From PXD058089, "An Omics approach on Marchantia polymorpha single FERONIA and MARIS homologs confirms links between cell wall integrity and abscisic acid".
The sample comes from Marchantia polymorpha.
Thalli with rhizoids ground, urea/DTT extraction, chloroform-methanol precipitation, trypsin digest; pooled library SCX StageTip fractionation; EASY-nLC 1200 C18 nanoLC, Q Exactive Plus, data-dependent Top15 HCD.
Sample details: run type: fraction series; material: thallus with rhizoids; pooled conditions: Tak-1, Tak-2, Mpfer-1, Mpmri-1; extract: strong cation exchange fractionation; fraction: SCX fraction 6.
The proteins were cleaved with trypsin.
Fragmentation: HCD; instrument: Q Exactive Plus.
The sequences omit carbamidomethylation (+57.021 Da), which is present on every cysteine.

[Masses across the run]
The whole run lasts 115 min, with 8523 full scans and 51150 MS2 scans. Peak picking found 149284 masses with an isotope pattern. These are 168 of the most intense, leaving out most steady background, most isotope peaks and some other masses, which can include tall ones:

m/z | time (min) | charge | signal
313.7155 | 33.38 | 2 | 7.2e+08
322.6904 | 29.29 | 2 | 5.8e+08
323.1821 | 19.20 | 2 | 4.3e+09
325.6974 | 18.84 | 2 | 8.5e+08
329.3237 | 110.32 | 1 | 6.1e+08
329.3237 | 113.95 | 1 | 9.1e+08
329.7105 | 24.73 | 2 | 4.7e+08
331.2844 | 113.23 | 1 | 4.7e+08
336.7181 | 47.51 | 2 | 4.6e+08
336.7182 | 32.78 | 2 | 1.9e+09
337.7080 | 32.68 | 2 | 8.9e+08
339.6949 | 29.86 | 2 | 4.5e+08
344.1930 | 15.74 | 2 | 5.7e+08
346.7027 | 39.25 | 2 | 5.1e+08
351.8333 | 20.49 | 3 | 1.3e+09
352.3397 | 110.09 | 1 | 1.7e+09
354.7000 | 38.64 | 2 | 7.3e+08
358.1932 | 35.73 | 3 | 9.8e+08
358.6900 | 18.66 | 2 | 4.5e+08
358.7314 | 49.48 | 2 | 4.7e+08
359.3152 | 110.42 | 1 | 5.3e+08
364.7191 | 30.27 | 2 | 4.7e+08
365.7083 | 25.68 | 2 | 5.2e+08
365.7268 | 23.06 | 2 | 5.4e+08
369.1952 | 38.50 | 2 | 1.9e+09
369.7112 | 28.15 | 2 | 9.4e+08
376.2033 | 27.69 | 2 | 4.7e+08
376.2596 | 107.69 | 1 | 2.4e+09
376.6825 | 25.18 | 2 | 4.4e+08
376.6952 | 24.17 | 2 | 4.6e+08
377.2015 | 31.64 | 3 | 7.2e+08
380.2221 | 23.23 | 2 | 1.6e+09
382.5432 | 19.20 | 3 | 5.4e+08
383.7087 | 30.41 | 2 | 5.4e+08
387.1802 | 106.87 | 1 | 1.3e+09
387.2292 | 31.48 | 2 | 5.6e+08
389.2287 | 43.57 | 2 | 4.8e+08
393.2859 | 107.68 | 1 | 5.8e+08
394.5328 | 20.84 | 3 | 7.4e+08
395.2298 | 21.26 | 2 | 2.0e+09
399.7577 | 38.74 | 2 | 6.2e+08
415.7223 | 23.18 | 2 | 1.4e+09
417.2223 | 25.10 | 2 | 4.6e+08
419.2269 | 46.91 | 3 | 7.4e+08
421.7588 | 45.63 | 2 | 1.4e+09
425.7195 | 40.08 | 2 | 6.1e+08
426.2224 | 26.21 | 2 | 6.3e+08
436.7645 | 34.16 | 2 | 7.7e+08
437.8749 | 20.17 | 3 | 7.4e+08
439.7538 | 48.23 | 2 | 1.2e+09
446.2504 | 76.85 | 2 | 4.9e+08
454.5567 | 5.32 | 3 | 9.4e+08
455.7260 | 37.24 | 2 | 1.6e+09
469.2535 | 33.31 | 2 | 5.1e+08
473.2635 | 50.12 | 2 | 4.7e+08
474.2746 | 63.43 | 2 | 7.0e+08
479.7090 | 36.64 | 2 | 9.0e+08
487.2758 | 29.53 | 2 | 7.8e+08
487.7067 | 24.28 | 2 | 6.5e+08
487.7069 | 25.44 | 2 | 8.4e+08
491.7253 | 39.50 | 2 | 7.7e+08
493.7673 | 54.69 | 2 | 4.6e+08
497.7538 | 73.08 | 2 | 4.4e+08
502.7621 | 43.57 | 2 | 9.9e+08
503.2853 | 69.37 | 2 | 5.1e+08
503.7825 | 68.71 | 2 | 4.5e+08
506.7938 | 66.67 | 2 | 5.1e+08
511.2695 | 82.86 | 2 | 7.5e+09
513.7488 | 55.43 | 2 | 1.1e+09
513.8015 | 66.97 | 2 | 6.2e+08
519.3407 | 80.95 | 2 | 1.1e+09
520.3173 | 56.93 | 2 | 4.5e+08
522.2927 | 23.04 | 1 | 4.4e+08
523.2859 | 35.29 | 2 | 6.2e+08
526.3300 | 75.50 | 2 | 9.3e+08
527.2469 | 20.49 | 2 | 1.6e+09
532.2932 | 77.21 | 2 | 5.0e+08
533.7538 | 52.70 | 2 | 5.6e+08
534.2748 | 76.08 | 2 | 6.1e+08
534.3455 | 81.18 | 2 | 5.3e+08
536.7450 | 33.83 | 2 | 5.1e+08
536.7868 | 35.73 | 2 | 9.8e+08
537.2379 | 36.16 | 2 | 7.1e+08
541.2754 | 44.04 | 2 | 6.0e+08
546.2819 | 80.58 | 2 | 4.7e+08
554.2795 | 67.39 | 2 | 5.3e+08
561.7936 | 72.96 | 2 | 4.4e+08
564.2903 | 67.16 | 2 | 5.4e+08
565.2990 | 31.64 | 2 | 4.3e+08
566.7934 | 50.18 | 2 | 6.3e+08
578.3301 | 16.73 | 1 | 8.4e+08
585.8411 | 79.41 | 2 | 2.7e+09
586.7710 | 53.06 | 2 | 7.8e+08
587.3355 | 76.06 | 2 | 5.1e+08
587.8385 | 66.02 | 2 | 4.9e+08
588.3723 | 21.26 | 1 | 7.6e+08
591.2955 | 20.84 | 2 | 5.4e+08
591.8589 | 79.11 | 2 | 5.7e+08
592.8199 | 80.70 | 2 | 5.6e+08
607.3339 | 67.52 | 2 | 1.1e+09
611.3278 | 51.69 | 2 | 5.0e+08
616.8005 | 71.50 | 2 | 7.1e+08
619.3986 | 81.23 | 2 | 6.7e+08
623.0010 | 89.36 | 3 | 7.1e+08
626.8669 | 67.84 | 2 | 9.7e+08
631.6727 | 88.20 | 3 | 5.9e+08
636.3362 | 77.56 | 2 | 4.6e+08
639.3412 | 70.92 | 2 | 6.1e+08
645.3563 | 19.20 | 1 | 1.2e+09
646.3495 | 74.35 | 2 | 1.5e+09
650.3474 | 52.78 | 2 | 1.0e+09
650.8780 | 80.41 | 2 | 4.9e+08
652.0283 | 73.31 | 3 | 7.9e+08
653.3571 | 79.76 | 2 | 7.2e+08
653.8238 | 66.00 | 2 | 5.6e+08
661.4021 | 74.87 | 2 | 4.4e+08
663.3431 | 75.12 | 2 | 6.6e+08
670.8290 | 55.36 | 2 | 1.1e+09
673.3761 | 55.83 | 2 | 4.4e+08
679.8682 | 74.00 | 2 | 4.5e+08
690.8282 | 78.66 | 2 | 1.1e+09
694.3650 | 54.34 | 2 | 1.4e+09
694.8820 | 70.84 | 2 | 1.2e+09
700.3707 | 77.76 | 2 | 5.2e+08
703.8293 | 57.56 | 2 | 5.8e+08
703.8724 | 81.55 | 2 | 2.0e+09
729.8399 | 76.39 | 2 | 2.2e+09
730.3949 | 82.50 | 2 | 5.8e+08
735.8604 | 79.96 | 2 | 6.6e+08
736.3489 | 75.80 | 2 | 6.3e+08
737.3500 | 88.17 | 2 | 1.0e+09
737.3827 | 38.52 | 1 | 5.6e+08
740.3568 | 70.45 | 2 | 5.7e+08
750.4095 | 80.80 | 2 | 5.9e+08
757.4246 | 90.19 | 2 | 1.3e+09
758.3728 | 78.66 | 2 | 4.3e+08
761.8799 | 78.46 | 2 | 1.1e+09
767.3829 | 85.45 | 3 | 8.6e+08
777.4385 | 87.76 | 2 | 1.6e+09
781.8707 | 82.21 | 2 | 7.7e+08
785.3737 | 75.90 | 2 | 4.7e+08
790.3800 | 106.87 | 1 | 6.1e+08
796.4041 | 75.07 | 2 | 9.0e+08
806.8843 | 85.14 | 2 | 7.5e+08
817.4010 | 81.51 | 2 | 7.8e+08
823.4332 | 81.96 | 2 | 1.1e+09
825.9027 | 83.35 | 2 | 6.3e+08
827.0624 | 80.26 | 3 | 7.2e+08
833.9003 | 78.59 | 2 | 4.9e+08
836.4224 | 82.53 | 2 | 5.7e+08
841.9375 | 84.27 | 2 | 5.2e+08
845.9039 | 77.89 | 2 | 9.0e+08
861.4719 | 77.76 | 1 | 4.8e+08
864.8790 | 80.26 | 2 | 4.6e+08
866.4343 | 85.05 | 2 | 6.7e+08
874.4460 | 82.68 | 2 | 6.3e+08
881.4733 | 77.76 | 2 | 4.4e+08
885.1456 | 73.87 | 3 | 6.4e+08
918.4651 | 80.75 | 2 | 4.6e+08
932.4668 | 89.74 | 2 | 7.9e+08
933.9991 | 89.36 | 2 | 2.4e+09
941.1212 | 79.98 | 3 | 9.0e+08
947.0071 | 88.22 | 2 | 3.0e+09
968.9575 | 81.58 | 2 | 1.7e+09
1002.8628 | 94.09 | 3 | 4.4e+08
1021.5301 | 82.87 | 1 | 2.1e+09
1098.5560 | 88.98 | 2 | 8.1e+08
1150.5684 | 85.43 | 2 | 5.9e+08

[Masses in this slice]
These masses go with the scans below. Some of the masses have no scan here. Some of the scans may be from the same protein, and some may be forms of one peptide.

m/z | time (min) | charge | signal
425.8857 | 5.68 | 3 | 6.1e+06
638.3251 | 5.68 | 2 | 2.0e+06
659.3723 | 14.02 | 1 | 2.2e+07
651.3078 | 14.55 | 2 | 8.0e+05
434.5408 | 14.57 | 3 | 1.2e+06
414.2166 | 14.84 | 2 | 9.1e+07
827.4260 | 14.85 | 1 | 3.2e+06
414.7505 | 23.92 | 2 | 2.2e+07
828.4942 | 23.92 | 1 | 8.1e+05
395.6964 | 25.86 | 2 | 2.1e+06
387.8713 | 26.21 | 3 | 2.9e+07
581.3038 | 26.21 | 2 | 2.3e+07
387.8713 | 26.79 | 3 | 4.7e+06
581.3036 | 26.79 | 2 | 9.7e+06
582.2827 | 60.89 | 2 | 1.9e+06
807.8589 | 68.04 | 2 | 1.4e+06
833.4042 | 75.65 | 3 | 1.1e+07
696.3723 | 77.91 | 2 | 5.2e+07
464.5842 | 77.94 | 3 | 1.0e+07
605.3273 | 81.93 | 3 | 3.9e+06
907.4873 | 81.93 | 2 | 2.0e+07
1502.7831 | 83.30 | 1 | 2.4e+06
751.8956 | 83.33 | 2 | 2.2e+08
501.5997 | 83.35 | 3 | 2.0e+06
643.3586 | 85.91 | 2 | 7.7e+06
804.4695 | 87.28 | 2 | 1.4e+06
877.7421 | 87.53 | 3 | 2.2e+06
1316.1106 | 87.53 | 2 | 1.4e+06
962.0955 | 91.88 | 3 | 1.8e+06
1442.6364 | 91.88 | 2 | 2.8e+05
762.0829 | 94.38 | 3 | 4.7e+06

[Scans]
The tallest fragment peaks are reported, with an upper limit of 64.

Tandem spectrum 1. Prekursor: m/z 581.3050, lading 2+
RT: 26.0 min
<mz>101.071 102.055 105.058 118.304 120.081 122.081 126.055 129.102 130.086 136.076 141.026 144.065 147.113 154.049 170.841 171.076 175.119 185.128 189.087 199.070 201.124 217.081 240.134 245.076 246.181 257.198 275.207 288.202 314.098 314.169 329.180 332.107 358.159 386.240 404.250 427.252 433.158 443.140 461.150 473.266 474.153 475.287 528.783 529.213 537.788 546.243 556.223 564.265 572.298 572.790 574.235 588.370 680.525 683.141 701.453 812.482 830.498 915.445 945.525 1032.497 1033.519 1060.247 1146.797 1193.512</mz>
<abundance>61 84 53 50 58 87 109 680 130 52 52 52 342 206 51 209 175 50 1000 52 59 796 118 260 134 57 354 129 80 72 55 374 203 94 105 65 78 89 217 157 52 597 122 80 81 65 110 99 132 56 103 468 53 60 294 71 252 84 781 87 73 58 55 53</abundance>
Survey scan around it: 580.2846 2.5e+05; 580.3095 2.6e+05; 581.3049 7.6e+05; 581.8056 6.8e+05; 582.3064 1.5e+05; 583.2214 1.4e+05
Marked peaks: y1 = 147.113, y2 = 275.207, y3 = 404.250, y4 = 475.287, y5 = 588.370, y6 = 701.453, y7 = 830.498, y8 = 945.525, y8++ = 473.266, y9++ = 537.788, b2 = 217.081, b3 = 332.107, b4 = 461.150, b5 = 574.235, y1-H2O = 129.102, y1-NH3 = 130.086, y2-H2O = 257.198, y3-H2O = 386.240, y7-H2O = 812.482, y9-H2O++ = 528.783, b2-H2O = 199.070, b3-H2O = 314.098, b4-H2O = 443.140, b5-H2O = 556.223, a2 = 189.087, a4 = 433.158, a5 = 546.243, p-H2O++ = 572.298, p-NH3++ = 572.790, internal-IA = 185.128, internal-ED = 245.076, internal-IAE = 314.169, internal-AEK = 329.180, internal-DEL = 358.159, internal-ELIA = 427.252, imm. E = 102.055
Interpretation: SEDELIAEKK
Certainty: near certain, 99%
Source protein: malate dehydrogenase (NADP(+)) (MARPO_0031s0108, A0A2R6X7Q8)

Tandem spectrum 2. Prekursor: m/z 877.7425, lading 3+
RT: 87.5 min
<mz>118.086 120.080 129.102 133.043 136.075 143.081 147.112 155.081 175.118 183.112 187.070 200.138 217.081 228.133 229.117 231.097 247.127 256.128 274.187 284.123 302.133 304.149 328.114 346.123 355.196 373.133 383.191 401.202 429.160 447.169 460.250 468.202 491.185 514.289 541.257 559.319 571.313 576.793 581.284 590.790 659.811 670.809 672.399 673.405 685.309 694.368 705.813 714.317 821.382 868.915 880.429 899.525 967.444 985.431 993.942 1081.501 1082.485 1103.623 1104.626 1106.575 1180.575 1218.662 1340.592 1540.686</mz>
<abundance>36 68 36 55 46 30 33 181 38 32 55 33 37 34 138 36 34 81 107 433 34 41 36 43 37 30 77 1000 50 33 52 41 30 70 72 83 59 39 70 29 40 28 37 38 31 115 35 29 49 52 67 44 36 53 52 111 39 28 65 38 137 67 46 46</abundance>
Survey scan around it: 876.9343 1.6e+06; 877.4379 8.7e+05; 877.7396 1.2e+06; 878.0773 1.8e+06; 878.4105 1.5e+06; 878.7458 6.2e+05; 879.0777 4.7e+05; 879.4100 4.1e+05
Marked peaks: y1 = 118.086, y2 = 247.127, y3 = 304.149, y4 = 401.202, y5 = 514.289, b4 = 468.202, b5 = 581.284, b6 = 694.368, b8 = 880.429, b11 = 1081.501, b11++ = 541.257, b12 = 1180.575, b12++ = 590.790, b13 = 1340.592, b13++ = 670.809, b14++ = 714.317, b16++ = 821.382, b19++ = 993.942, y2-H2O = 229.117, y4-H2O = 383.191, a1 = 133.043, internal-PG = 155.081, internal-GE = 187.070, internal-ES = 217.081, internal-TE = 231.097, internal-PGE = 284.123, internal-TED-H2O = 328.114, internal-TED = 346.123, internal-TEDT = 447.169
Interpretation: CVAHLIGESGGVCSITEDTMLPGEV
Certainty: near certain, 99%
Source protein: malate dehydrogenase (NADP(+)) (MARPO_0031s0108, A0A2R6X7Q8)

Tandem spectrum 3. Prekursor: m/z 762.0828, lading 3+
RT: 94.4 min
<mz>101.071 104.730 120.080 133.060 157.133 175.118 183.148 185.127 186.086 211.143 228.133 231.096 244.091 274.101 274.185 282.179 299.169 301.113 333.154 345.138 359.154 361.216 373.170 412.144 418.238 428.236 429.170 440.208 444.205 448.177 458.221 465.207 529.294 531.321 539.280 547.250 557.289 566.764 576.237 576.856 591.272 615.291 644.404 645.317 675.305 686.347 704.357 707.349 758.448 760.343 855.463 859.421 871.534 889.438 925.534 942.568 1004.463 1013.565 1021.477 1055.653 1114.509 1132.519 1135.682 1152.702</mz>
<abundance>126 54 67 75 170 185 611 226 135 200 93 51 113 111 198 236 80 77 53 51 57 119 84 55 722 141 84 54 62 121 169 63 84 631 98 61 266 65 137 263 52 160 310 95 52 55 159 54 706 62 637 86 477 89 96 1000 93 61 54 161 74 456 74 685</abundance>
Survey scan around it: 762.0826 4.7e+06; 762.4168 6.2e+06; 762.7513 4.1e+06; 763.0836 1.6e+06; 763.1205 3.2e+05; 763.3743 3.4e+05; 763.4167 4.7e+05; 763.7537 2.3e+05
Marked peaks: y1 = 175.118, y2 = 274.185, y3 = 361.216, y4 = 418.238, y5 = 531.321, y6 = 644.404, y7 = 758.448, y8 = 871.534, y9 = 942.568, y10 = 1055.653, y11 = 1152.702, y11++ = 576.856, b2 = 185.127, b5 = 458.221, b6 = 557.289, b7 = 704.357, b9 = 889.438, b10 = 1004.463, b11 = 1132.519, y9-NH3 = 925.534, y11-NH3 = 1135.682, y16-H2O++ = 855.463, b5-H2O = 440.208, b6-H2O = 539.280, b7-H2O = 686.347, b11-H2O = 1114.509, a2 = 157.133, a6 = 529.294, internal-PI-CO = 183.148, internal-GQ = 186.086, internal-PI = 211.143, internal-LN = 228.133, internal-QD = 244.091, internal-SGE = 274.101, internal-PIA = 282.179, internal-ALN = 299.169, internal-GQD = 301.113, internal-FGQ = 333.154, internal-ASGE = 345.138, internal-SGEV = 373.170, internal-GQDQ = 429.170, internal-FGQD = 448.177, imm. Q = 101.071, imm. F = 120.080
Interpretation: LASGEVFGQDQPIALNLLGSVR
Certainty: near certain, 99%
Source protein: malate dehydrogenase (NADP(+)) (MARPO_0031s0108, A0A2R6X7Q8)

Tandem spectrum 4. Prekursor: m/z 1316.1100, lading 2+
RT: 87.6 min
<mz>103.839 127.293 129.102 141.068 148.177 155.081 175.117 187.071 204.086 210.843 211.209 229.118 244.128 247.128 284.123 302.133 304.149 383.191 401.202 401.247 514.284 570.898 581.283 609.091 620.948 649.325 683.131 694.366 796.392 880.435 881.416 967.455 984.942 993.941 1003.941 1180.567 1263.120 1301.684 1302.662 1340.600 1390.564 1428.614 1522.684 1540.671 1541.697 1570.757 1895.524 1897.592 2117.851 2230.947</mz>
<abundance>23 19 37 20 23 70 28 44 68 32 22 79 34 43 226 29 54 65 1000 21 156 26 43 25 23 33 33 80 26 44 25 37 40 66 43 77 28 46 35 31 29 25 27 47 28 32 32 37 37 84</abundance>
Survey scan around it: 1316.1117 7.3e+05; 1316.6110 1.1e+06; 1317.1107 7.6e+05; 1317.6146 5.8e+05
Same neutral mass as scan 2, at another charge and at about the same time. Shared peaks include scan 2's b8, b12, b13, b19++, y2, y3, y4 and y5.
Marked peaks: y2 = 247.128, y3 = 304.149, y4 = 401.202, y5 = 514.284, b5 = 581.283, b6 = 694.366, b8 = 880.435, b9 = 967.455, b12 = 1180.567, b13 = 1340.600, b19++ = 993.941, y2-H2O = 229.118, y4-H2O = 383.191, b15-H2O = 1522.684, b19-H2O++ = 984.942, internal-PG = 155.081, internal-GE = 187.071, internal-PGE = 284.123
Interpretation: CVAHLIGESGGVCSITEDTMLPGEV
Certainty: very likely, 90%
Source protein: malate dehydrogenase (NADP(+)) (MARPO_0031s0108, A0A2R6X7Q8)

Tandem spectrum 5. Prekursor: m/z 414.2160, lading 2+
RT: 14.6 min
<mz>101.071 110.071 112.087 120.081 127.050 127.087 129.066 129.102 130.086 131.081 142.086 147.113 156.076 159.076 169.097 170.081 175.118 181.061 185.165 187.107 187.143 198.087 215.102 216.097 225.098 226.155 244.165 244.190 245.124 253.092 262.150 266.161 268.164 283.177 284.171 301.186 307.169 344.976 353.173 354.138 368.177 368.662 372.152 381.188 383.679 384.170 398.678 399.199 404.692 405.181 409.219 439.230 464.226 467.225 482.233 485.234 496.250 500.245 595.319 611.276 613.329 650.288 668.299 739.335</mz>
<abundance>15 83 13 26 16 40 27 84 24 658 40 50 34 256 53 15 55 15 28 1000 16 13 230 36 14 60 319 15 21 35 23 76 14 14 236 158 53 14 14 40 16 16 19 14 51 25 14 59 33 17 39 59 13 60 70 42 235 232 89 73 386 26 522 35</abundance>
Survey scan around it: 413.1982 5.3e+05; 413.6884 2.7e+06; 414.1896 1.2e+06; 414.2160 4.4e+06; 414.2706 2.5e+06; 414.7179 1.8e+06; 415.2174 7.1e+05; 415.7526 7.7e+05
Marked peaks: y1 = 147.113, y2 = 284.171, y3 = 399.199, y4 = 500.245, y5 = 613.329, y5++ = 307.169, b2 = 215.102, y1-H2O = 129.102, y1-NH3 = 130.086, y2-H2O = 266.161, y3-H2O = 381.188, y4-H2O = 482.233, y5-H2O = 595.319, a2 = 187.107, internal-DH-CO = 225.098, internal-DH = 253.092, internal-TDH = 354.138, internal-ITDH = 467.225, imm. H = 110.071
Interpretation: DVITDHK
Certainty: near certain, 99%
Source protein: malate dehydrogenase (NADP(+)) (MARPO_0031s0108, A0A2R6X7Q8)
Likely also present: SAGDSFSR, charge 2, m/z 413.69; its peaks: b2 = 159.076, y1 = 175.118, b3 = 216.097, y2 = 262.150, y3 = 409.219, y4 = 496.250, y5 = 611.276, y6 = 668.299, y7 = 739.335

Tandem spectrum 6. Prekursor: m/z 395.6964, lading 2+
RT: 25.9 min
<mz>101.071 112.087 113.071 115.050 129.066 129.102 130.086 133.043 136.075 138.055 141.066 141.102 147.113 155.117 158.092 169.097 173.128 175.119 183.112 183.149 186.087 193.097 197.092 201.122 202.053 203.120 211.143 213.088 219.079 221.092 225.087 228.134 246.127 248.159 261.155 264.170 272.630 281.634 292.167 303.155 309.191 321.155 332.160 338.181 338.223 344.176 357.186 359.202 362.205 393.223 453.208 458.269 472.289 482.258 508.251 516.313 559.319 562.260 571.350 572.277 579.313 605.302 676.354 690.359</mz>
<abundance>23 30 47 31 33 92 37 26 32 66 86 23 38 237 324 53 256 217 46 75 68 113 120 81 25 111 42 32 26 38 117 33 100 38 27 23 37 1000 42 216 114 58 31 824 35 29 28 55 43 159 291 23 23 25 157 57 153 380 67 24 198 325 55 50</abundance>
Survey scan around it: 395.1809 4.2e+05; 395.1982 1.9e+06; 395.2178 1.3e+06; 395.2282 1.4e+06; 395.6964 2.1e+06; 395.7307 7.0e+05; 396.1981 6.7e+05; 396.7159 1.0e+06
Marked peaks: y1 = 175.119, y3 = 393.223, y4 = 508.251, y5 = 605.302, y5++ = 303.155, b2 = 186.087, a2 = 158.092, imm. R-NH3 = 112.087
Interpretation: NAPDFAR
Certainty: very likely, 85%
Source protein: Uncharacterized protein (AXG93_406s1660, A0A176VBD0)
Likely also present: VMTVSPR, charge 2, m/z 395.22; its peaks: y3 = 359.202, y4 = 458.269, y5 = 559.319, y6 = 690.359

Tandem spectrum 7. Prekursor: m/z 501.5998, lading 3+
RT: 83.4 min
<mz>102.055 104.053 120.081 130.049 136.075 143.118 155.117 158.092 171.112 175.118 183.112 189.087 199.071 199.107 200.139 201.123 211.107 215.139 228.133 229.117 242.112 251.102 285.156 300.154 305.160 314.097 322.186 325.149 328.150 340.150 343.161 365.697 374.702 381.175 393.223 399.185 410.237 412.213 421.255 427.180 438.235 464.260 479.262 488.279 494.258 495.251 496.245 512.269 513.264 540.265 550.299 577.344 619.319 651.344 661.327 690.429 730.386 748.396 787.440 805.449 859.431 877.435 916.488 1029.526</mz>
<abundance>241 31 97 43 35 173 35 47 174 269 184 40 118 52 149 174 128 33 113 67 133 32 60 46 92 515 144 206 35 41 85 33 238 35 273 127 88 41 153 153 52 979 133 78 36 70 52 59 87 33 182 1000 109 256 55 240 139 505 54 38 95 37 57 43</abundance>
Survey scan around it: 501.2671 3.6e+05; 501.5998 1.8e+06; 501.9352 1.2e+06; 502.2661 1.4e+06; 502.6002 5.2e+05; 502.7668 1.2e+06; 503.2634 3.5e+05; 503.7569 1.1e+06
Marked peaks: y1 = 175.118, y2 = 322.186, y3 = 421.255, y4 = 550.299, y5 = 651.344, y6 = 748.396, y6++ = 374.702, y7 = 877.435, b2 = 229.117, b3 = 343.161, b5 = 513.264, y1-NH3 = 158.092, y2-NH3 = 305.160, y6-H2O = 730.386, y6-H2O++ = 365.697, y7-H2O = 859.431, y9-H2O = 1029.526, b2-H2O = 211.107, b3-H2O = 325.149, b4-H2O = 438.235, b5-H2O = 495.251, a1 = 102.055, a2 = 201.123, internal-NIG = 285.156, internal-GIE = 300.154, internal-EPT = 328.150, imm. F = 120.081
Interpretation: EVNIGIEPTEVFR
Certainty: near certain, 99%
Source protein: malate dehydrogenase (NADP(+)) (MARPO_0031s0108, A0A2R6X7Q8)

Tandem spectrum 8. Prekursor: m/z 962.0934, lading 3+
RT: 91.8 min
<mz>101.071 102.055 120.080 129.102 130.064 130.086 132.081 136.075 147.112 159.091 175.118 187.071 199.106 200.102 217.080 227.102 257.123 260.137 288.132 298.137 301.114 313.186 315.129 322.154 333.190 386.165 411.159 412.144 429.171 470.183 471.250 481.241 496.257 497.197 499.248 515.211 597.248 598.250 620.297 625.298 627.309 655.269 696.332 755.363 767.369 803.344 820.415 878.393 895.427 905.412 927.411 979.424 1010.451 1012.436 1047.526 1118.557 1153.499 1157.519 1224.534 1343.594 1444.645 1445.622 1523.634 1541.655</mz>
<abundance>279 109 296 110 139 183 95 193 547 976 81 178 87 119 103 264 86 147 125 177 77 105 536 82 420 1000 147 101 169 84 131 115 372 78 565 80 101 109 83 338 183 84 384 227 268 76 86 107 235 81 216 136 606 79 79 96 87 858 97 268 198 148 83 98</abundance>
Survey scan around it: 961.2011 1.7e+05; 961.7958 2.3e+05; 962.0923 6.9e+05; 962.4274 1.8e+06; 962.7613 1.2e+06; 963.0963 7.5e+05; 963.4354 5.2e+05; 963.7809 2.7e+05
Marked peaks: y1 = 147.112, y2 = 333.190, y3 = 496.257, y4 = 625.298, y5 = 696.332, y6 = 767.369, y7 = 895.427, y8 = 1010.451, y9 = 1157.519, y10 = 1343.594, y11 = 1444.645, y16++ = 979.424, b2 = 187.071, b3 = 315.129, b4 = 386.165, b5 = 499.248, b6 = 627.309, b7 = 755.363, b9 = 927.411, b11 = 1153.499, b12 = 1224.534, b15 = 1541.655, y1-H2O = 129.102, y1-NH3 = 130.086, y7-NH3 = 878.393, b5-H2O = 481.241, a5 = 471.250, internal-PE-CO = 199.106, internal-QA = 200.102, internal-SE = 217.080, internal-PE = 227.102, internal-QQ = 257.123, internal-TW-CO = 260.137, internal-TW = 288.132, internal-PEA = 298.137, internal-QGD = 301.114, internal-QAI = 313.186, internal-QQGD = 429.171, imm. Q = 101.071, imm. E = 102.055, imm. F = 120.080, imm. Y = 136.075, imm. W = 159.091
Interpretation: GEQAIQQGDPEASETWFDQAAEYWK
Certainty: near certain, 99%
Source protein: Photosystem I assembly protein Ycf3 (ycf3, P12202)

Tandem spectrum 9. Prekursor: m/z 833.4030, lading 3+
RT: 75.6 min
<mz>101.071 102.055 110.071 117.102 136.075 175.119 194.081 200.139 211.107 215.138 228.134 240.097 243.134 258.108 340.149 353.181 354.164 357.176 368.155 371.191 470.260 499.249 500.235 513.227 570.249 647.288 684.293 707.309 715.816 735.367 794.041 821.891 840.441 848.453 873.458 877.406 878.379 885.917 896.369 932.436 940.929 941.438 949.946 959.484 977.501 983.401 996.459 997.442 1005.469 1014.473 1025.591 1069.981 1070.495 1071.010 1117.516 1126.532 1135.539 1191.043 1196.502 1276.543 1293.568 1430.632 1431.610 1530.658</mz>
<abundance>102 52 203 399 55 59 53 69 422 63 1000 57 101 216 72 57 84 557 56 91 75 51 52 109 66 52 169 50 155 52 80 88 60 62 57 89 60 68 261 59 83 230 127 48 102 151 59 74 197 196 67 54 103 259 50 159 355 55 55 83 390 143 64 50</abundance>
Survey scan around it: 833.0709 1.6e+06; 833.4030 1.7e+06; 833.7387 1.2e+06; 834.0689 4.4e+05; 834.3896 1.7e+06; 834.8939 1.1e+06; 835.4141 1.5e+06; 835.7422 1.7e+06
Marked peaks: y4 = 513.227, y5 = 570.249, y6 = 684.293, y8 = 896.369, y9 = 983.401, y11 = 1196.502, y12 = 1293.568, y12++ = 647.288, y13 = 1430.632, y13++ = 715.816, y15++ = 821.891, y16++ = 885.917, y17++ = 949.946, y18++ = 1014.473, y19++ = 1071.010, y20++ = 1135.539, b2 = 228.134, b3 = 357.176, b4 = 470.260, y2-H2O = 243.134, y12-NH3 = 1276.543, y13-NH3++ = 707.309, y16-NH3++ = 877.406, y17-NH3++ = 941.438, y18-H2O++ = 1005.469, y20-H2O++ = 1126.532, y21-NH3++ = 1191.043, b2-NH3 = 211.107, b3-NH3 = 340.149, a2 = 200.139, internal-QE-H2O = 240.097, internal-QE = 258.108, internal-QEL-H2O = 353.181, internal-QEL = 371.191, internal-LEQQ = 499.249, internal-QELE = 500.235, imm. Q = 101.071, imm. E = 102.055, imm. H = 110.071
Interpretation: VQELEQQLVHPNVSPDNGHDEL picked at isotope +1
Certainty: near certain, 99%
Source protein: Glucosidase 2 subunit beta (Mp_7g05650, A0AAF6BWG9)

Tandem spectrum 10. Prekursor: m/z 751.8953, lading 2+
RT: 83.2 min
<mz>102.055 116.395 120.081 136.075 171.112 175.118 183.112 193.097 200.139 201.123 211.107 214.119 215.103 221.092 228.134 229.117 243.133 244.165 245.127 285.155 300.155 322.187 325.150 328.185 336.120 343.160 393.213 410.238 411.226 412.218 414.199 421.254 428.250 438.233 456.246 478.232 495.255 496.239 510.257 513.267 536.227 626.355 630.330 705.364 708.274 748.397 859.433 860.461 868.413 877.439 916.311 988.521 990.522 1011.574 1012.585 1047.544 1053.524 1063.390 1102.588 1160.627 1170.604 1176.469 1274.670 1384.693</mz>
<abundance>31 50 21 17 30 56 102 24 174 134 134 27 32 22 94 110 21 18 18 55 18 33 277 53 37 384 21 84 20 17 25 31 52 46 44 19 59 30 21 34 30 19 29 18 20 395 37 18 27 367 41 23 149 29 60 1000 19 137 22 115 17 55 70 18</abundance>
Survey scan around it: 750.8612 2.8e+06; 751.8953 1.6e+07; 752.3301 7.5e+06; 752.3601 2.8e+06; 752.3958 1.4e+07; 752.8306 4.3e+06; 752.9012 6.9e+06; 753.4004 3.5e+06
The same neutral mass as scan 7, in a different charge state and at about the same time. The peaks in common include that scan's b2, b3, b5, y1, y2, y3, y6 and y7.
Marked peaks: y1 = 175.118, y2 = 322.187, y3 = 421.254, y6 = 748.397, y7 = 877.439, y8 = 990.522, y9 = 1047.544, y10 = 1160.627, y11 = 1274.670, b2 = 229.117, b3 = 343.160, b4 = 456.246, b5 = 513.267, b6 = 626.355, y7-H2O = 859.433, b2-H2O = 211.107, b3-H2O = 325.150, b4-H2O = 438.233, b5-H2O = 495.255, b5-NH3 = 496.239, a1 = 102.055, a2 = 201.123, a4 = 428.250, internal-IG = 171.112, internal-NI-CO = 200.139, internal-VN = 214.119, internal-NI = 228.134, internal-IE = 243.133, internal-NIG = 285.155, internal-GIE = 300.155, imm. F = 120.081
Interpretation: EVNIGIEPTEVFR
Certainty: near certain, 99%
Source protein: malate dehydrogenase (NADP(+)) (MARPO_0031s0108, A0A2R6X7Q8)

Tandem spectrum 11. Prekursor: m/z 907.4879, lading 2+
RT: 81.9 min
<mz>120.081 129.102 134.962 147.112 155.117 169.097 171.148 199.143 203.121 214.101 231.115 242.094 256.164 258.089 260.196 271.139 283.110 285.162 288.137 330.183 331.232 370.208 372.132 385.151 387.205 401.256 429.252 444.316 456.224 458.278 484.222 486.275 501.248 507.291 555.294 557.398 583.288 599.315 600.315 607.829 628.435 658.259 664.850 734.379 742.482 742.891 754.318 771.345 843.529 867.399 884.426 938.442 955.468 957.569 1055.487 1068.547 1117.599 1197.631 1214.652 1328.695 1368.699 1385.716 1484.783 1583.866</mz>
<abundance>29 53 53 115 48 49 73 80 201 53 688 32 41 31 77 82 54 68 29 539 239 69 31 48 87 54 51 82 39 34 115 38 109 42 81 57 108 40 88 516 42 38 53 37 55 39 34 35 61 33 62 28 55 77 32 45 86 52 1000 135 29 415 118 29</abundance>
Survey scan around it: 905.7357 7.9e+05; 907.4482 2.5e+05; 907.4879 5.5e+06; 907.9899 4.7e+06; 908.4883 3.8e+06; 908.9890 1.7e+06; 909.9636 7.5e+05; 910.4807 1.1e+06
Marked peaks: y1 = 147.112, y2 = 260.196, y3 = 331.232, y4 = 444.316, y5 = 557.398, y6 = 628.435, y7 = 742.482, y8 = 843.529, y9 = 957.569, y10 = 1117.599, y11 = 1214.652, y11++ = 607.829, y12 = 1328.695, y12++ = 664.850, y13 = 1385.716, y14 = 1484.783, y14++ = 742.891, b2 = 231.115, b3 = 330.183, b4 = 429.252, b5 = 486.275, b6 = 600.315, y1-H2O = 129.102, y11-NH3 = 1197.631, y11-NH3++ = 599.315, y13-NH3 = 1368.699, y14-NH3++ = 734.379, b6-NH3 = 583.288, a2 = 203.121, a4 = 401.256, a5 = 458.278, internal-VV-CO = 171.148, internal-VV = 199.143, internal-VVG = 256.164, internal-PC = 258.089, internal-VGN = 271.139, internal-VVGN = 370.208, internal-NPC = 372.132, internal-MVVG = 387.205, internal-PCNTNA = 658.259
Interpretation: VMVVGNPCNTNALIALK
Certainty: near certain, 99%
Source protein: malate dehydrogenase (NADP(+)) (MARPO_0031s0108, A0A2R6X7Q8)

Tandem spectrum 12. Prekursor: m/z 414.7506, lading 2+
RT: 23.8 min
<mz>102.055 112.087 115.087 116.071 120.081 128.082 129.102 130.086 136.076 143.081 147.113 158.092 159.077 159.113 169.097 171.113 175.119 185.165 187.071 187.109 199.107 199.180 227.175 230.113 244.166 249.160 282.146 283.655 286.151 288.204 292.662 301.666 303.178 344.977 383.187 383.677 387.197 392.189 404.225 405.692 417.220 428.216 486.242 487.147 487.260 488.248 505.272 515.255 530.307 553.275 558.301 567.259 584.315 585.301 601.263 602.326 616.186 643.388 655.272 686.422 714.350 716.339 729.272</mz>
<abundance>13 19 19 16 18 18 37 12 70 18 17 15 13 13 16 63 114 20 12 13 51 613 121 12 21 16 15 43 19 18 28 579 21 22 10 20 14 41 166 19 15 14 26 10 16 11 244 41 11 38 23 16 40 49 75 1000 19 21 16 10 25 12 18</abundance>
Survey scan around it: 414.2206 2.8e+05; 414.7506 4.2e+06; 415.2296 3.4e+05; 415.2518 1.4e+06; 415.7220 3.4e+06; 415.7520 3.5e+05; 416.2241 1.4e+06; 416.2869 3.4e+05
Marked peaks: y1 = 175.119, y2 = 303.178, y3 = 404.225, y4 = 505.272, y5 = 602.326, y5++ = 301.666, b2 = 227.175, y1-NH3 = 158.092, y2-NH3 = 286.151, y3-NH3 = 387.197, y4-H2O = 487.260, y4-NH3 = 488.248, y5-H2O = 584.315, y5-NH3 = 585.301, y5-H2O++ = 292.662, a2 = 199.180, internal-PT-CO = 171.113, internal-PT = 199.107, internal-TQ = 230.113, internal-PTTQ = 428.216, imm. R-NH3 = 112.087
Interpretation: IIPTTQR
Certainty: near certain, 99%
Source protein: Photosystem I assembly protein Ycf3 (ycf3, P12202)

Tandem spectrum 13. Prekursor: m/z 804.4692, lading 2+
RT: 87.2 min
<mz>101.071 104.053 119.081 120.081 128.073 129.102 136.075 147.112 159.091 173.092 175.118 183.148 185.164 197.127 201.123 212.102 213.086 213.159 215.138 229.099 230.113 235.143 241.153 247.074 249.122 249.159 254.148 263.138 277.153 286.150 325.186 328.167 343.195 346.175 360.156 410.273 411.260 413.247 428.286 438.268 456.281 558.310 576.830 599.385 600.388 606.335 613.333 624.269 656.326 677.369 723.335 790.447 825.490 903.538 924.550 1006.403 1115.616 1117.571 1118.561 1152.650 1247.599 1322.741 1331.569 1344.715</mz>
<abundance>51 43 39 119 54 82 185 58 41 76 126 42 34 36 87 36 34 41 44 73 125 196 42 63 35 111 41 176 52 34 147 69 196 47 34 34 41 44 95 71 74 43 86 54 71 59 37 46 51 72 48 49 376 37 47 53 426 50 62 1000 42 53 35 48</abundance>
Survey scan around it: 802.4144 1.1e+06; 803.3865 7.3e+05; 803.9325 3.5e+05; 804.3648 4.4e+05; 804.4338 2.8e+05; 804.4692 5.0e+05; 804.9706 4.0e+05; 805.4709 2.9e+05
Marked peaks: y1 = 175.118, y6 = 600.388, y8 = 825.490, y8++ = 413.247, y9 = 924.550, y11 = 1152.650, y11++ = 576.830, y13 = 1322.741, b2 = 173.092, b4 = 343.195, b5 = 456.281, b4-H2O = 325.186, b5-H2O = 438.268, a5 = 428.286, internal-VP = 197.127, internal-PM = 229.099, internal-PMV = 328.167, imm. Q = 101.071, imm. M = 104.053
Interpretation: TALGLPMVPQAVGVVR
Certainty: near certain, 99%
Source protein: Uncharacterized protein (AXG93_406s1660, A0A176VBD0)

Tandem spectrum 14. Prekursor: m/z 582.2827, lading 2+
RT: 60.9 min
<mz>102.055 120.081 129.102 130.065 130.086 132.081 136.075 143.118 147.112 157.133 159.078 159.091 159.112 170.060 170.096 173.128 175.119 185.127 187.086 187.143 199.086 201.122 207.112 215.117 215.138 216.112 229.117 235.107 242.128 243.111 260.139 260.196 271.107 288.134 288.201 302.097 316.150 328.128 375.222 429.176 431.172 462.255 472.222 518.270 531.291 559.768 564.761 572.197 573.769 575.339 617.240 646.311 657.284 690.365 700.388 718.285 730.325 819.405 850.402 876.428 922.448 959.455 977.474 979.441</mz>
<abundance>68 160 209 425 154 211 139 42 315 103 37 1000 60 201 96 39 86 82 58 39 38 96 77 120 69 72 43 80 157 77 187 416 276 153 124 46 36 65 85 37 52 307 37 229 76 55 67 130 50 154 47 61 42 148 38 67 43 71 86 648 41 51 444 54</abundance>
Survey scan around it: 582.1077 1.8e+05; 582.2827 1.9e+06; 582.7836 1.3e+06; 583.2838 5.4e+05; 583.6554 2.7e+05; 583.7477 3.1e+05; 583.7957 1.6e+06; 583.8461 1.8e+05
Marked peaks: y1 = 147.112, y2 = 260.196, y3 = 375.222, y4 = 462.255, y5 = 575.339, y6 = 690.365, y7 = 819.405, y8 = 876.428, y9 = 977.474, b2 = 288.134, y1-H2O = 129.102, y1-NH3 = 130.086, a2 = 260.139, p-NH3++ = 573.769, internal-TG = 159.078, internal-IS-CO = 173.128, internal-IS = 201.122, internal-DI = 229.117, internal-GED = 302.097, internal-DIS = 316.150, internal-DISD = 431.172, imm. E = 102.055, imm. W = 159.091
Interpretation: WTGEDISDIK
Certainty: near certain, 99%
Source protein: Glucosidase 2 subunit beta (Mp_7g05650, A0AAF6BWG9)

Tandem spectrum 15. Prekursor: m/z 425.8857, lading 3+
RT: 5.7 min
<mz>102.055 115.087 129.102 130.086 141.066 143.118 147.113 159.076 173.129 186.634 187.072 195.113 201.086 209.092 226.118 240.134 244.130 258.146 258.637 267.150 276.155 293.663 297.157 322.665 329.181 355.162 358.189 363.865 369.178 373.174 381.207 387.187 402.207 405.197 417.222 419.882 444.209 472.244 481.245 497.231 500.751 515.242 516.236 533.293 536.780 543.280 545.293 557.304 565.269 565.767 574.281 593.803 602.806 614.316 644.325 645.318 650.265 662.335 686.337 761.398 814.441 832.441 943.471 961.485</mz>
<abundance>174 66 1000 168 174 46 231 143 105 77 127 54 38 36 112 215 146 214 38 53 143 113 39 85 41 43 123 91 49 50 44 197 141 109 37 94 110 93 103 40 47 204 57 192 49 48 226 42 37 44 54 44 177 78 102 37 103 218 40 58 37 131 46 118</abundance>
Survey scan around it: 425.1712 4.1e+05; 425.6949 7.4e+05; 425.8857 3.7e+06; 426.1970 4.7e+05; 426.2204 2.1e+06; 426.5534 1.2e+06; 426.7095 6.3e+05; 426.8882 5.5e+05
Marked peaks: y1 = 147.113, y2 = 276.155, y3 = 405.197, y4 = 533.293, y4++ = 267.150, y5 = 662.335, y6 = 761.398, y6++ = 381.207, y7 = 832.441, y8 = 961.485, y8++ = 481.245, y9++ = 545.293, y9+++ = 363.865, y10++ = 602.806, y10+++ = 402.207, b2 = 187.072, b4 = 444.209, b5 = 515.242, b6 = 614.316, b9++ = 500.751, b10++ = 565.269, y1-H2O = 129.102, y1-NH3 = 130.086, y2-H2O = 258.146, y3-H2O = 387.187, y4-NH3++ = 258.637, y5-H2O = 644.325, y5-H2O++ = 322.665, y8-H2O = 943.471, y8-H2O++ = 472.244, y9-NH3++ = 536.780, y10-H2O++ = 593.803, b3-H2O = 297.157, b5-H2O = 497.231, a2 = 159.076, p-H2O+++ = 419.882, internal-EA = 201.086, internal-DK = 244.130, internal-KEA = 329.181, internal-DKE-H2O = 355.162, internal-DKE = 373.174, imm. E = 102.055, b10++ M+1 = 565.767
Interpretation: ADKEAVEKEEK
Certainty: near certain, 99%
Source protein: Glucosidase 2 subunit beta (Mp_7g05650, A0AAF6BWG9)

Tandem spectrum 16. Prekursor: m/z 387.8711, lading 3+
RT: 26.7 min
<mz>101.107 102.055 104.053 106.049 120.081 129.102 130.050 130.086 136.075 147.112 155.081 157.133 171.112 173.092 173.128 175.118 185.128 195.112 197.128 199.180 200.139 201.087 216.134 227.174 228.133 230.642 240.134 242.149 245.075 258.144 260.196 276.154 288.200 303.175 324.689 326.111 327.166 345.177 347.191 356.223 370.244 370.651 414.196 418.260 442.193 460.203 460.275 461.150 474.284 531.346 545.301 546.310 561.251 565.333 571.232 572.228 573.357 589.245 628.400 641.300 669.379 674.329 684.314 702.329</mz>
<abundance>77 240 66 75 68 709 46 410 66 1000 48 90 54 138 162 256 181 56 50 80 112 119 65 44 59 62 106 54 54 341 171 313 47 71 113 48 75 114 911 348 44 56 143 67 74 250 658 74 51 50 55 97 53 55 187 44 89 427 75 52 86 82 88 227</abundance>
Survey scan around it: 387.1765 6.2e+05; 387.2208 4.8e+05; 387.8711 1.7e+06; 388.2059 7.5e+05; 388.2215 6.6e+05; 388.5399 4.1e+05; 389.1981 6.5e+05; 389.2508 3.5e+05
Marked peaks: y1 = 147.112, y2 = 276.154, y3 = 347.191, y4 = 460.275, y4++ = 230.642, y5 = 573.357, b2 = 216.134, b3 = 345.177, b3++ = 173.092, b4 = 460.203, b5 = 589.245, b6 = 702.329, y1-H2O = 129.102, y1-NH3 = 130.086, y2-H2O = 258.144, b3-H2O = 327.166, b4-H2O = 442.193, b5-H2O = 571.232, b6-H2O = 684.314, a1 = 101.107, a5 = 561.251, internal-IA-CO = 157.133, internal-IA = 185.128, internal-LI-CO = 199.180, internal-AE = 201.087, internal-LI = 227.174, internal-ED = 245.075, internal-SEDE = 461.150, imm. E = 102.055
Interpretation: KSEDELIAEK
Certainty: near certain, 99%
Source protein: malate dehydrogenase (NADP(+)) (MARPO_0031s0108, A0A2R6X7Q8)

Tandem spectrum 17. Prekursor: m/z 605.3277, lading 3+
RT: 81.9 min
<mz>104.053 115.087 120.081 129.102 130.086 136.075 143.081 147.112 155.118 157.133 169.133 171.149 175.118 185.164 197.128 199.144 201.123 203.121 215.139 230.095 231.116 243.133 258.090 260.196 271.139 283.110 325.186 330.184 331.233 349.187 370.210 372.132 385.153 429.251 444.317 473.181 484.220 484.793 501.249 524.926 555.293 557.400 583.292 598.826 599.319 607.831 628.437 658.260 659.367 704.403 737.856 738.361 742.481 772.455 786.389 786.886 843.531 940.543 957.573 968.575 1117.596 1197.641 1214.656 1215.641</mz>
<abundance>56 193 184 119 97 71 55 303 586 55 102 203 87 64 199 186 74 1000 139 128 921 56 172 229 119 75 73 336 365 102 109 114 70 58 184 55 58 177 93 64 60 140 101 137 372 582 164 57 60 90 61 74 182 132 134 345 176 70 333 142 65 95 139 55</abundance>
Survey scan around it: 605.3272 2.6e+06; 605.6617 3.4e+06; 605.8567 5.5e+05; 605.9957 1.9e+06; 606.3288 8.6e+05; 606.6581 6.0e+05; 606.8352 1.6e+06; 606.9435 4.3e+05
The same neutral mass as scan 11, in a different charge state and at about the same time. The peaks in common include that scan's y5, y6, y7, y8, y9, y10, y11 and y11++.
Marked peaks: y1 = 147.112, y2 = 260.196, y3 = 331.233, y4 = 444.317, y5 = 557.400, y6 = 628.437, y7 = 742.481, y8 = 843.531, y9 = 957.573, y10 = 1117.596, y11 = 1214.656, y11++ = 607.831, b2 = 231.116, b3 = 330.184, b4 = 429.251, y1-H2O = 129.102, y1-NH3 = 130.086, y9-NH3 = 940.543, y11-H2O++ = 598.826, b6-NH3 = 583.292, a2 = 203.121, p-H2O+++ = 599.319, internal-VV-CO = 171.149, internal-VV = 199.144, internal-PC-CO = 230.095, internal-PC = 258.090, internal-VGN = 271.139, internal-VVGN = 370.210, internal-NPC = 372.132, internal-PCNT = 473.181, internal-PCNTNA = 658.260, imm. M = 104.053
Interpretation: VMVVGNPCNTNALIALK
Certainty: near certain, 99%
Source protein: malate dehydrogenase (NADP(+)) (MARPO_0031s0108, A0A2R6X7Q8)

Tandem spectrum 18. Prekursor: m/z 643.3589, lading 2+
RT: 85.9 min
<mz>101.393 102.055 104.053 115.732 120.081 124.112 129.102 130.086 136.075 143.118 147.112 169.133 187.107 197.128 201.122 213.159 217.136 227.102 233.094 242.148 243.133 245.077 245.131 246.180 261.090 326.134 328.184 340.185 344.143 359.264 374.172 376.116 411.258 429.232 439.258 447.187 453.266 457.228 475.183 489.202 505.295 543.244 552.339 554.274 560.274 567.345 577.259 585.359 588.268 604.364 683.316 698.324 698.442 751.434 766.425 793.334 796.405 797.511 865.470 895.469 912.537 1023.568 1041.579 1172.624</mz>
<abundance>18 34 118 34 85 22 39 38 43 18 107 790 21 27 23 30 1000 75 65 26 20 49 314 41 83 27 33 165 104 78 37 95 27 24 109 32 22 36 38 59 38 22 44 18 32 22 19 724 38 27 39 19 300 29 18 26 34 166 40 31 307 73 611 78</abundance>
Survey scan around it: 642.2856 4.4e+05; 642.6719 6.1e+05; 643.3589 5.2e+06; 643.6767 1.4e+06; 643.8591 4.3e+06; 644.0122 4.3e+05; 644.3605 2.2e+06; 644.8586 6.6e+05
Marked peaks: y1 = 147.112, y2 = 246.180, y3 = 359.264, y5 = 585.359, y6 = 698.442, y7 = 797.511, y8 = 912.537, y9 = 1041.579, y10 = 1172.624, b2 = 245.131, b3 = 374.172, b4 = 489.202, b5 = 588.268, y1-H2O = 129.102, y1-NH3 = 130.086, y5-H2O = 567.345, y9-H2O = 1023.568, a2 = 217.136, a5 = 560.274, internal-VL = 213.159, internal-PE = 227.102, internal-ME-CO = 233.094, internal-EL = 243.133, internal-ED = 245.077, internal-ME = 261.090, internal-EDV-H2O = 326.134, internal-DVL = 328.184, internal-LPE = 340.185, internal-EDV = 344.143, internal-MED = 376.116, internal-LPEL = 453.266, internal-EDVL = 457.228, internal-MEDV = 475.183, imm. E = 102.055, imm. M = 104.053
Interpretation: LMEDVLPELVK
Certainty: near certain, 99%
Source protein: Uncharacterized protein (AXG93_406s1660, A0A176VBD0)

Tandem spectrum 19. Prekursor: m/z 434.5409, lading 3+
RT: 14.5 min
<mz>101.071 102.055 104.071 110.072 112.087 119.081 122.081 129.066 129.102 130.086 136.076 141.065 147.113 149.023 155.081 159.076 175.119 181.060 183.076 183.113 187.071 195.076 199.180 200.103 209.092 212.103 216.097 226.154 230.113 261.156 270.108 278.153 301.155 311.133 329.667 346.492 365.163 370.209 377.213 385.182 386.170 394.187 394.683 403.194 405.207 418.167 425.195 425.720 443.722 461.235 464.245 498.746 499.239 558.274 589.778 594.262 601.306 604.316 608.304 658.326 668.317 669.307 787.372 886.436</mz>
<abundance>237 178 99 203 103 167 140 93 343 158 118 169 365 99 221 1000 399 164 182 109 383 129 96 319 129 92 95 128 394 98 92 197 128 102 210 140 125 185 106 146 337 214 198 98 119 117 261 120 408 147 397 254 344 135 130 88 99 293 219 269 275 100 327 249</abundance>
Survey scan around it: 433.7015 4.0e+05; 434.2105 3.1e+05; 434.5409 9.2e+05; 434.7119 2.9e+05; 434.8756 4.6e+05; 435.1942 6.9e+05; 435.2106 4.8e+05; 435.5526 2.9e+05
Marked peaks: y1 = 175.119, y3 = 377.213, y4 = 464.245, y5 = 601.306, y5++ = 301.155, y6 = 658.326, y6++ = 329.667, y7 = 787.372, y7++ = 394.187, y8 = 886.436, y8++ = 443.722, y10++ = 558.274, b2 = 187.071, y7-H2O++ = 385.182, y9-H2O++ = 498.746, y9-NH3++ = 499.239, b3-H2O = 270.108, a2 = 159.076, internal-TQ-H2O = 212.103, internal-TQ = 230.113, imm. Q = 101.071, imm. E = 102.055, imm. H = 110.072, imm. R-NH3 = 112.087
Interpretation: DATQVEGHSTTR
Certainty: near certain, 99%
Source protein: Glucosidase 2 subunit beta (Mp_7g05650, A0AAF6BWG9)

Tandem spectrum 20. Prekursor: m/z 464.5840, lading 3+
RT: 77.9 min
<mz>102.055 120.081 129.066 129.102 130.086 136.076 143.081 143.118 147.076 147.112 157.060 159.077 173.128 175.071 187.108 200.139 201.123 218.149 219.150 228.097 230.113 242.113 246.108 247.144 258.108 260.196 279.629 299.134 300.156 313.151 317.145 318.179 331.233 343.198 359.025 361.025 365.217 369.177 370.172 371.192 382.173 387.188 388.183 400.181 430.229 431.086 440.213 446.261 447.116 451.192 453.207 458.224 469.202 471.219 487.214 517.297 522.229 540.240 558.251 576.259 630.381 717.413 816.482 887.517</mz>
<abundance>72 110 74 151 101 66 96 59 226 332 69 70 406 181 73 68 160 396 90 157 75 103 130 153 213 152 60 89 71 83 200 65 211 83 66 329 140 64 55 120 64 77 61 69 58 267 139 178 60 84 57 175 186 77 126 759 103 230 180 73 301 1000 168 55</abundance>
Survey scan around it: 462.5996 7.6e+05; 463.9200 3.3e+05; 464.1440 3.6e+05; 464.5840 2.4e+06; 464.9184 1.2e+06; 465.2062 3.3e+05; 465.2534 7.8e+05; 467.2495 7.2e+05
Marked peaks: y1 = 147.112, y2 = 260.196, y3 = 331.233, y4 = 446.261, y5 = 517.297, y6 = 630.381, y7 = 717.413, y8 = 816.482, y9 = 887.517, b2 = 175.071, b3 = 246.108, b4 = 317.145, b7 = 576.259, y1-H2O = 129.102, y1-NH3 = 130.086, b2-H2O = 157.060, b3-H2O = 228.097, b4-H2O = 299.134, b6-H2O = 487.214, b7-H2O = 558.251, a2 = 147.076, internal-AA = 143.081, internal-SA = 159.077, internal-SI-CO = 173.128, internal-VS = 187.108, internal-SI = 201.123, internal-SAA = 230.113, internal-ADA = 258.108, internal-IAD = 300.156, internal-IADA = 371.192, internal-SIAD = 387.188
Interpretation: SSAASTAVSIADAIK
Certainty: near certain, 99%
Source protein: malate dehydrogenase (NADP(+)) (MARPO_0031s0108, A0A2R6X7Q8)

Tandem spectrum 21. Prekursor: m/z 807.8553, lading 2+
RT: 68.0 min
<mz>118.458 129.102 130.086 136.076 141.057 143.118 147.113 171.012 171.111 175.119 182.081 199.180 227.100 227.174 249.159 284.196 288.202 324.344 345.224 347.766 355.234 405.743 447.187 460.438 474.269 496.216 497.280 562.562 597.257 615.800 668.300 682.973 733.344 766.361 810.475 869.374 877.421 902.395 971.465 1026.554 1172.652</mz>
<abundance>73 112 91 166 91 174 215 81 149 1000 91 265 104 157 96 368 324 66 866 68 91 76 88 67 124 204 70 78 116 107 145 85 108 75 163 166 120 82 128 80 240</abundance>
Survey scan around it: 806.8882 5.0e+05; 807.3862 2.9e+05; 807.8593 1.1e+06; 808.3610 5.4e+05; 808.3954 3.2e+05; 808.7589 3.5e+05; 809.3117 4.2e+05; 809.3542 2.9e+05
Marked peaks: nothing assigned
Interpretation: unknown

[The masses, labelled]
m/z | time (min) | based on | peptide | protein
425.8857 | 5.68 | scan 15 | ADKEAVEKEEK | Glucosidase 2 subunit beta (A0AAF6BWG9)
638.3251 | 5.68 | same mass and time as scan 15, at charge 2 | ADKEAVEKEEK | Glucosidase 2 subunit beta (A0AAF6BWG9)
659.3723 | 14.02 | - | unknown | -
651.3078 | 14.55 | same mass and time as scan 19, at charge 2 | DATQVEGHSTTR | Glucosidase 2 subunit beta (A0AAF6BWG9)
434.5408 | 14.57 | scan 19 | DATQVEGHSTTR | Glucosidase 2 subunit beta (A0AAF6BWG9)
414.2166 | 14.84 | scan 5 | DVITDHK | malate dehydrogenase (NADP(+)) (A0A2R6X7Q8)
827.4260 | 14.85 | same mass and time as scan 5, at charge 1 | DVITDHK | malate dehydrogenase (NADP(+)) (A0A2R6X7Q8)
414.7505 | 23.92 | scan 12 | IIPTTQR | ycf3
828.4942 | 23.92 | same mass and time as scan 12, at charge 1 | IIPTTQR | ycf3
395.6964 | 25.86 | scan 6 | NAPDFAR | Uncharacterized protein (A0A176VBD0)
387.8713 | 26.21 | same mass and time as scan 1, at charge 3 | SEDELIAEKK | malate dehydrogenase (NADP(+)) (A0A2R6X7Q8)
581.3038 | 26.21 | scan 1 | SEDELIAEKK | malate dehydrogenase (NADP(+)) (A0A2R6X7Q8)
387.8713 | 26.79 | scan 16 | KSEDELIAEK | malate dehydrogenase (NADP(+)) (A0A2R6X7Q8)
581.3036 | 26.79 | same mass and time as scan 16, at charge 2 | KSEDELIAEK | malate dehydrogenase (NADP(+)) (A0A2R6X7Q8)
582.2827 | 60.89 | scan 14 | WTGEDISDIK | Glucosidase 2 subunit beta (A0AAF6BWG9)
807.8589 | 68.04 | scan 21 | unknown | -
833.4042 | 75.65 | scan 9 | VQELEQQLVHPNVSPDNGHDEL picked at isotope +1 | Glucosidase 2 subunit beta (A0AAF6BWG9)
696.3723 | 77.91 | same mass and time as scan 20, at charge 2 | SSAASTAVSIADAIK | malate dehydrogenase (NADP(+)) (A0A2R6X7Q8)
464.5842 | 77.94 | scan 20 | SSAASTAVSIADAIK | malate dehydrogenase (NADP(+)) (A0A2R6X7Q8)
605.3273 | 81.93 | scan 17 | VMVVGNPCNTNALIALK | malate dehydrogenase (NADP(+)) (A0A2R6X7Q8)
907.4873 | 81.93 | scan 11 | VMVVGNPCNTNALIALK | malate dehydrogenase (NADP(+)) (A0A2R6X7Q8)
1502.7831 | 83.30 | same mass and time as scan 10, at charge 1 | EVNIGIEPTEVFR | malate dehydrogenase (NADP(+)) (A0A2R6X7Q8)
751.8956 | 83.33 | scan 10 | EVNIGIEPTEVFR | malate dehydrogenase (NADP(+)) (A0A2R6X7Q8)
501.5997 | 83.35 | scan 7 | EVNIGIEPTEVFR | malate dehydrogenase (NADP(+)) (A0A2R6X7Q8)
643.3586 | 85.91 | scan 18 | LMEDVLPELVK | Uncharacterized protein (A0A176VBD0)
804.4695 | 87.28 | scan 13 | TALGLPMVPQAVGVVR | Uncharacterized protein (A0A176VBD0)
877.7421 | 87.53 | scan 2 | CVAHLIGESGGVCSITEDTMLPGEV | malate dehydrogenase (NADP(+)) (A0A2R6X7Q8)
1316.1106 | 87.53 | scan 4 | CVAHLIGESGGVCSITEDTMLPGEV | malate dehydrogenase (NADP(+)) (A0A2R6X7Q8)
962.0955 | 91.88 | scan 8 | GEQAIQQGDPEASETWFDQAAEYWK | ycf3
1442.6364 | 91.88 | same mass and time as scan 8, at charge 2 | GEQAIQQGDPEASETWFDQAAEYWK | ycf3
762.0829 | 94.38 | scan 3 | LASGEVFGQDQPIALNLLGSVR | malate dehydrogenase (NADP(+)) (A0A2R6X7Q8)

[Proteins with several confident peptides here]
- Scans 1, 2, 3, 4, 5, 7, 10, 11, 16, 17 and 20: 8 peptides of malate dehydrogenase (NADP(+)) (MARPO_0031s0108, A0A2R6X7Q8). These scans cover residues 355-376, 398-410, 457-473, 538-544, 568-582 and 643-678 of its 678 residues.
- Scans 6, 13 and 18: 3 peptides of Uncharacterized protein (AXG93_406s1660, A0A176VBD0). These scans cover residues 248-258, 270-276 and 312-327 of its 407 residues.
- Scans 8 and 12: 2 peptides of Photosystem I assembly protein Ycf3 (ycf3, P12202). These scans cover residues 25-31 and 120-144 of its 167 residues.
- Scans 9, 14, 15 and 19: 4 peptides of Glucosidase 2 subunit beta (Mp_7g05650, A0AAF6BWG9). These scans cover residues 196-206, 297-306, 459-470 and 538-559 of its 559 residues.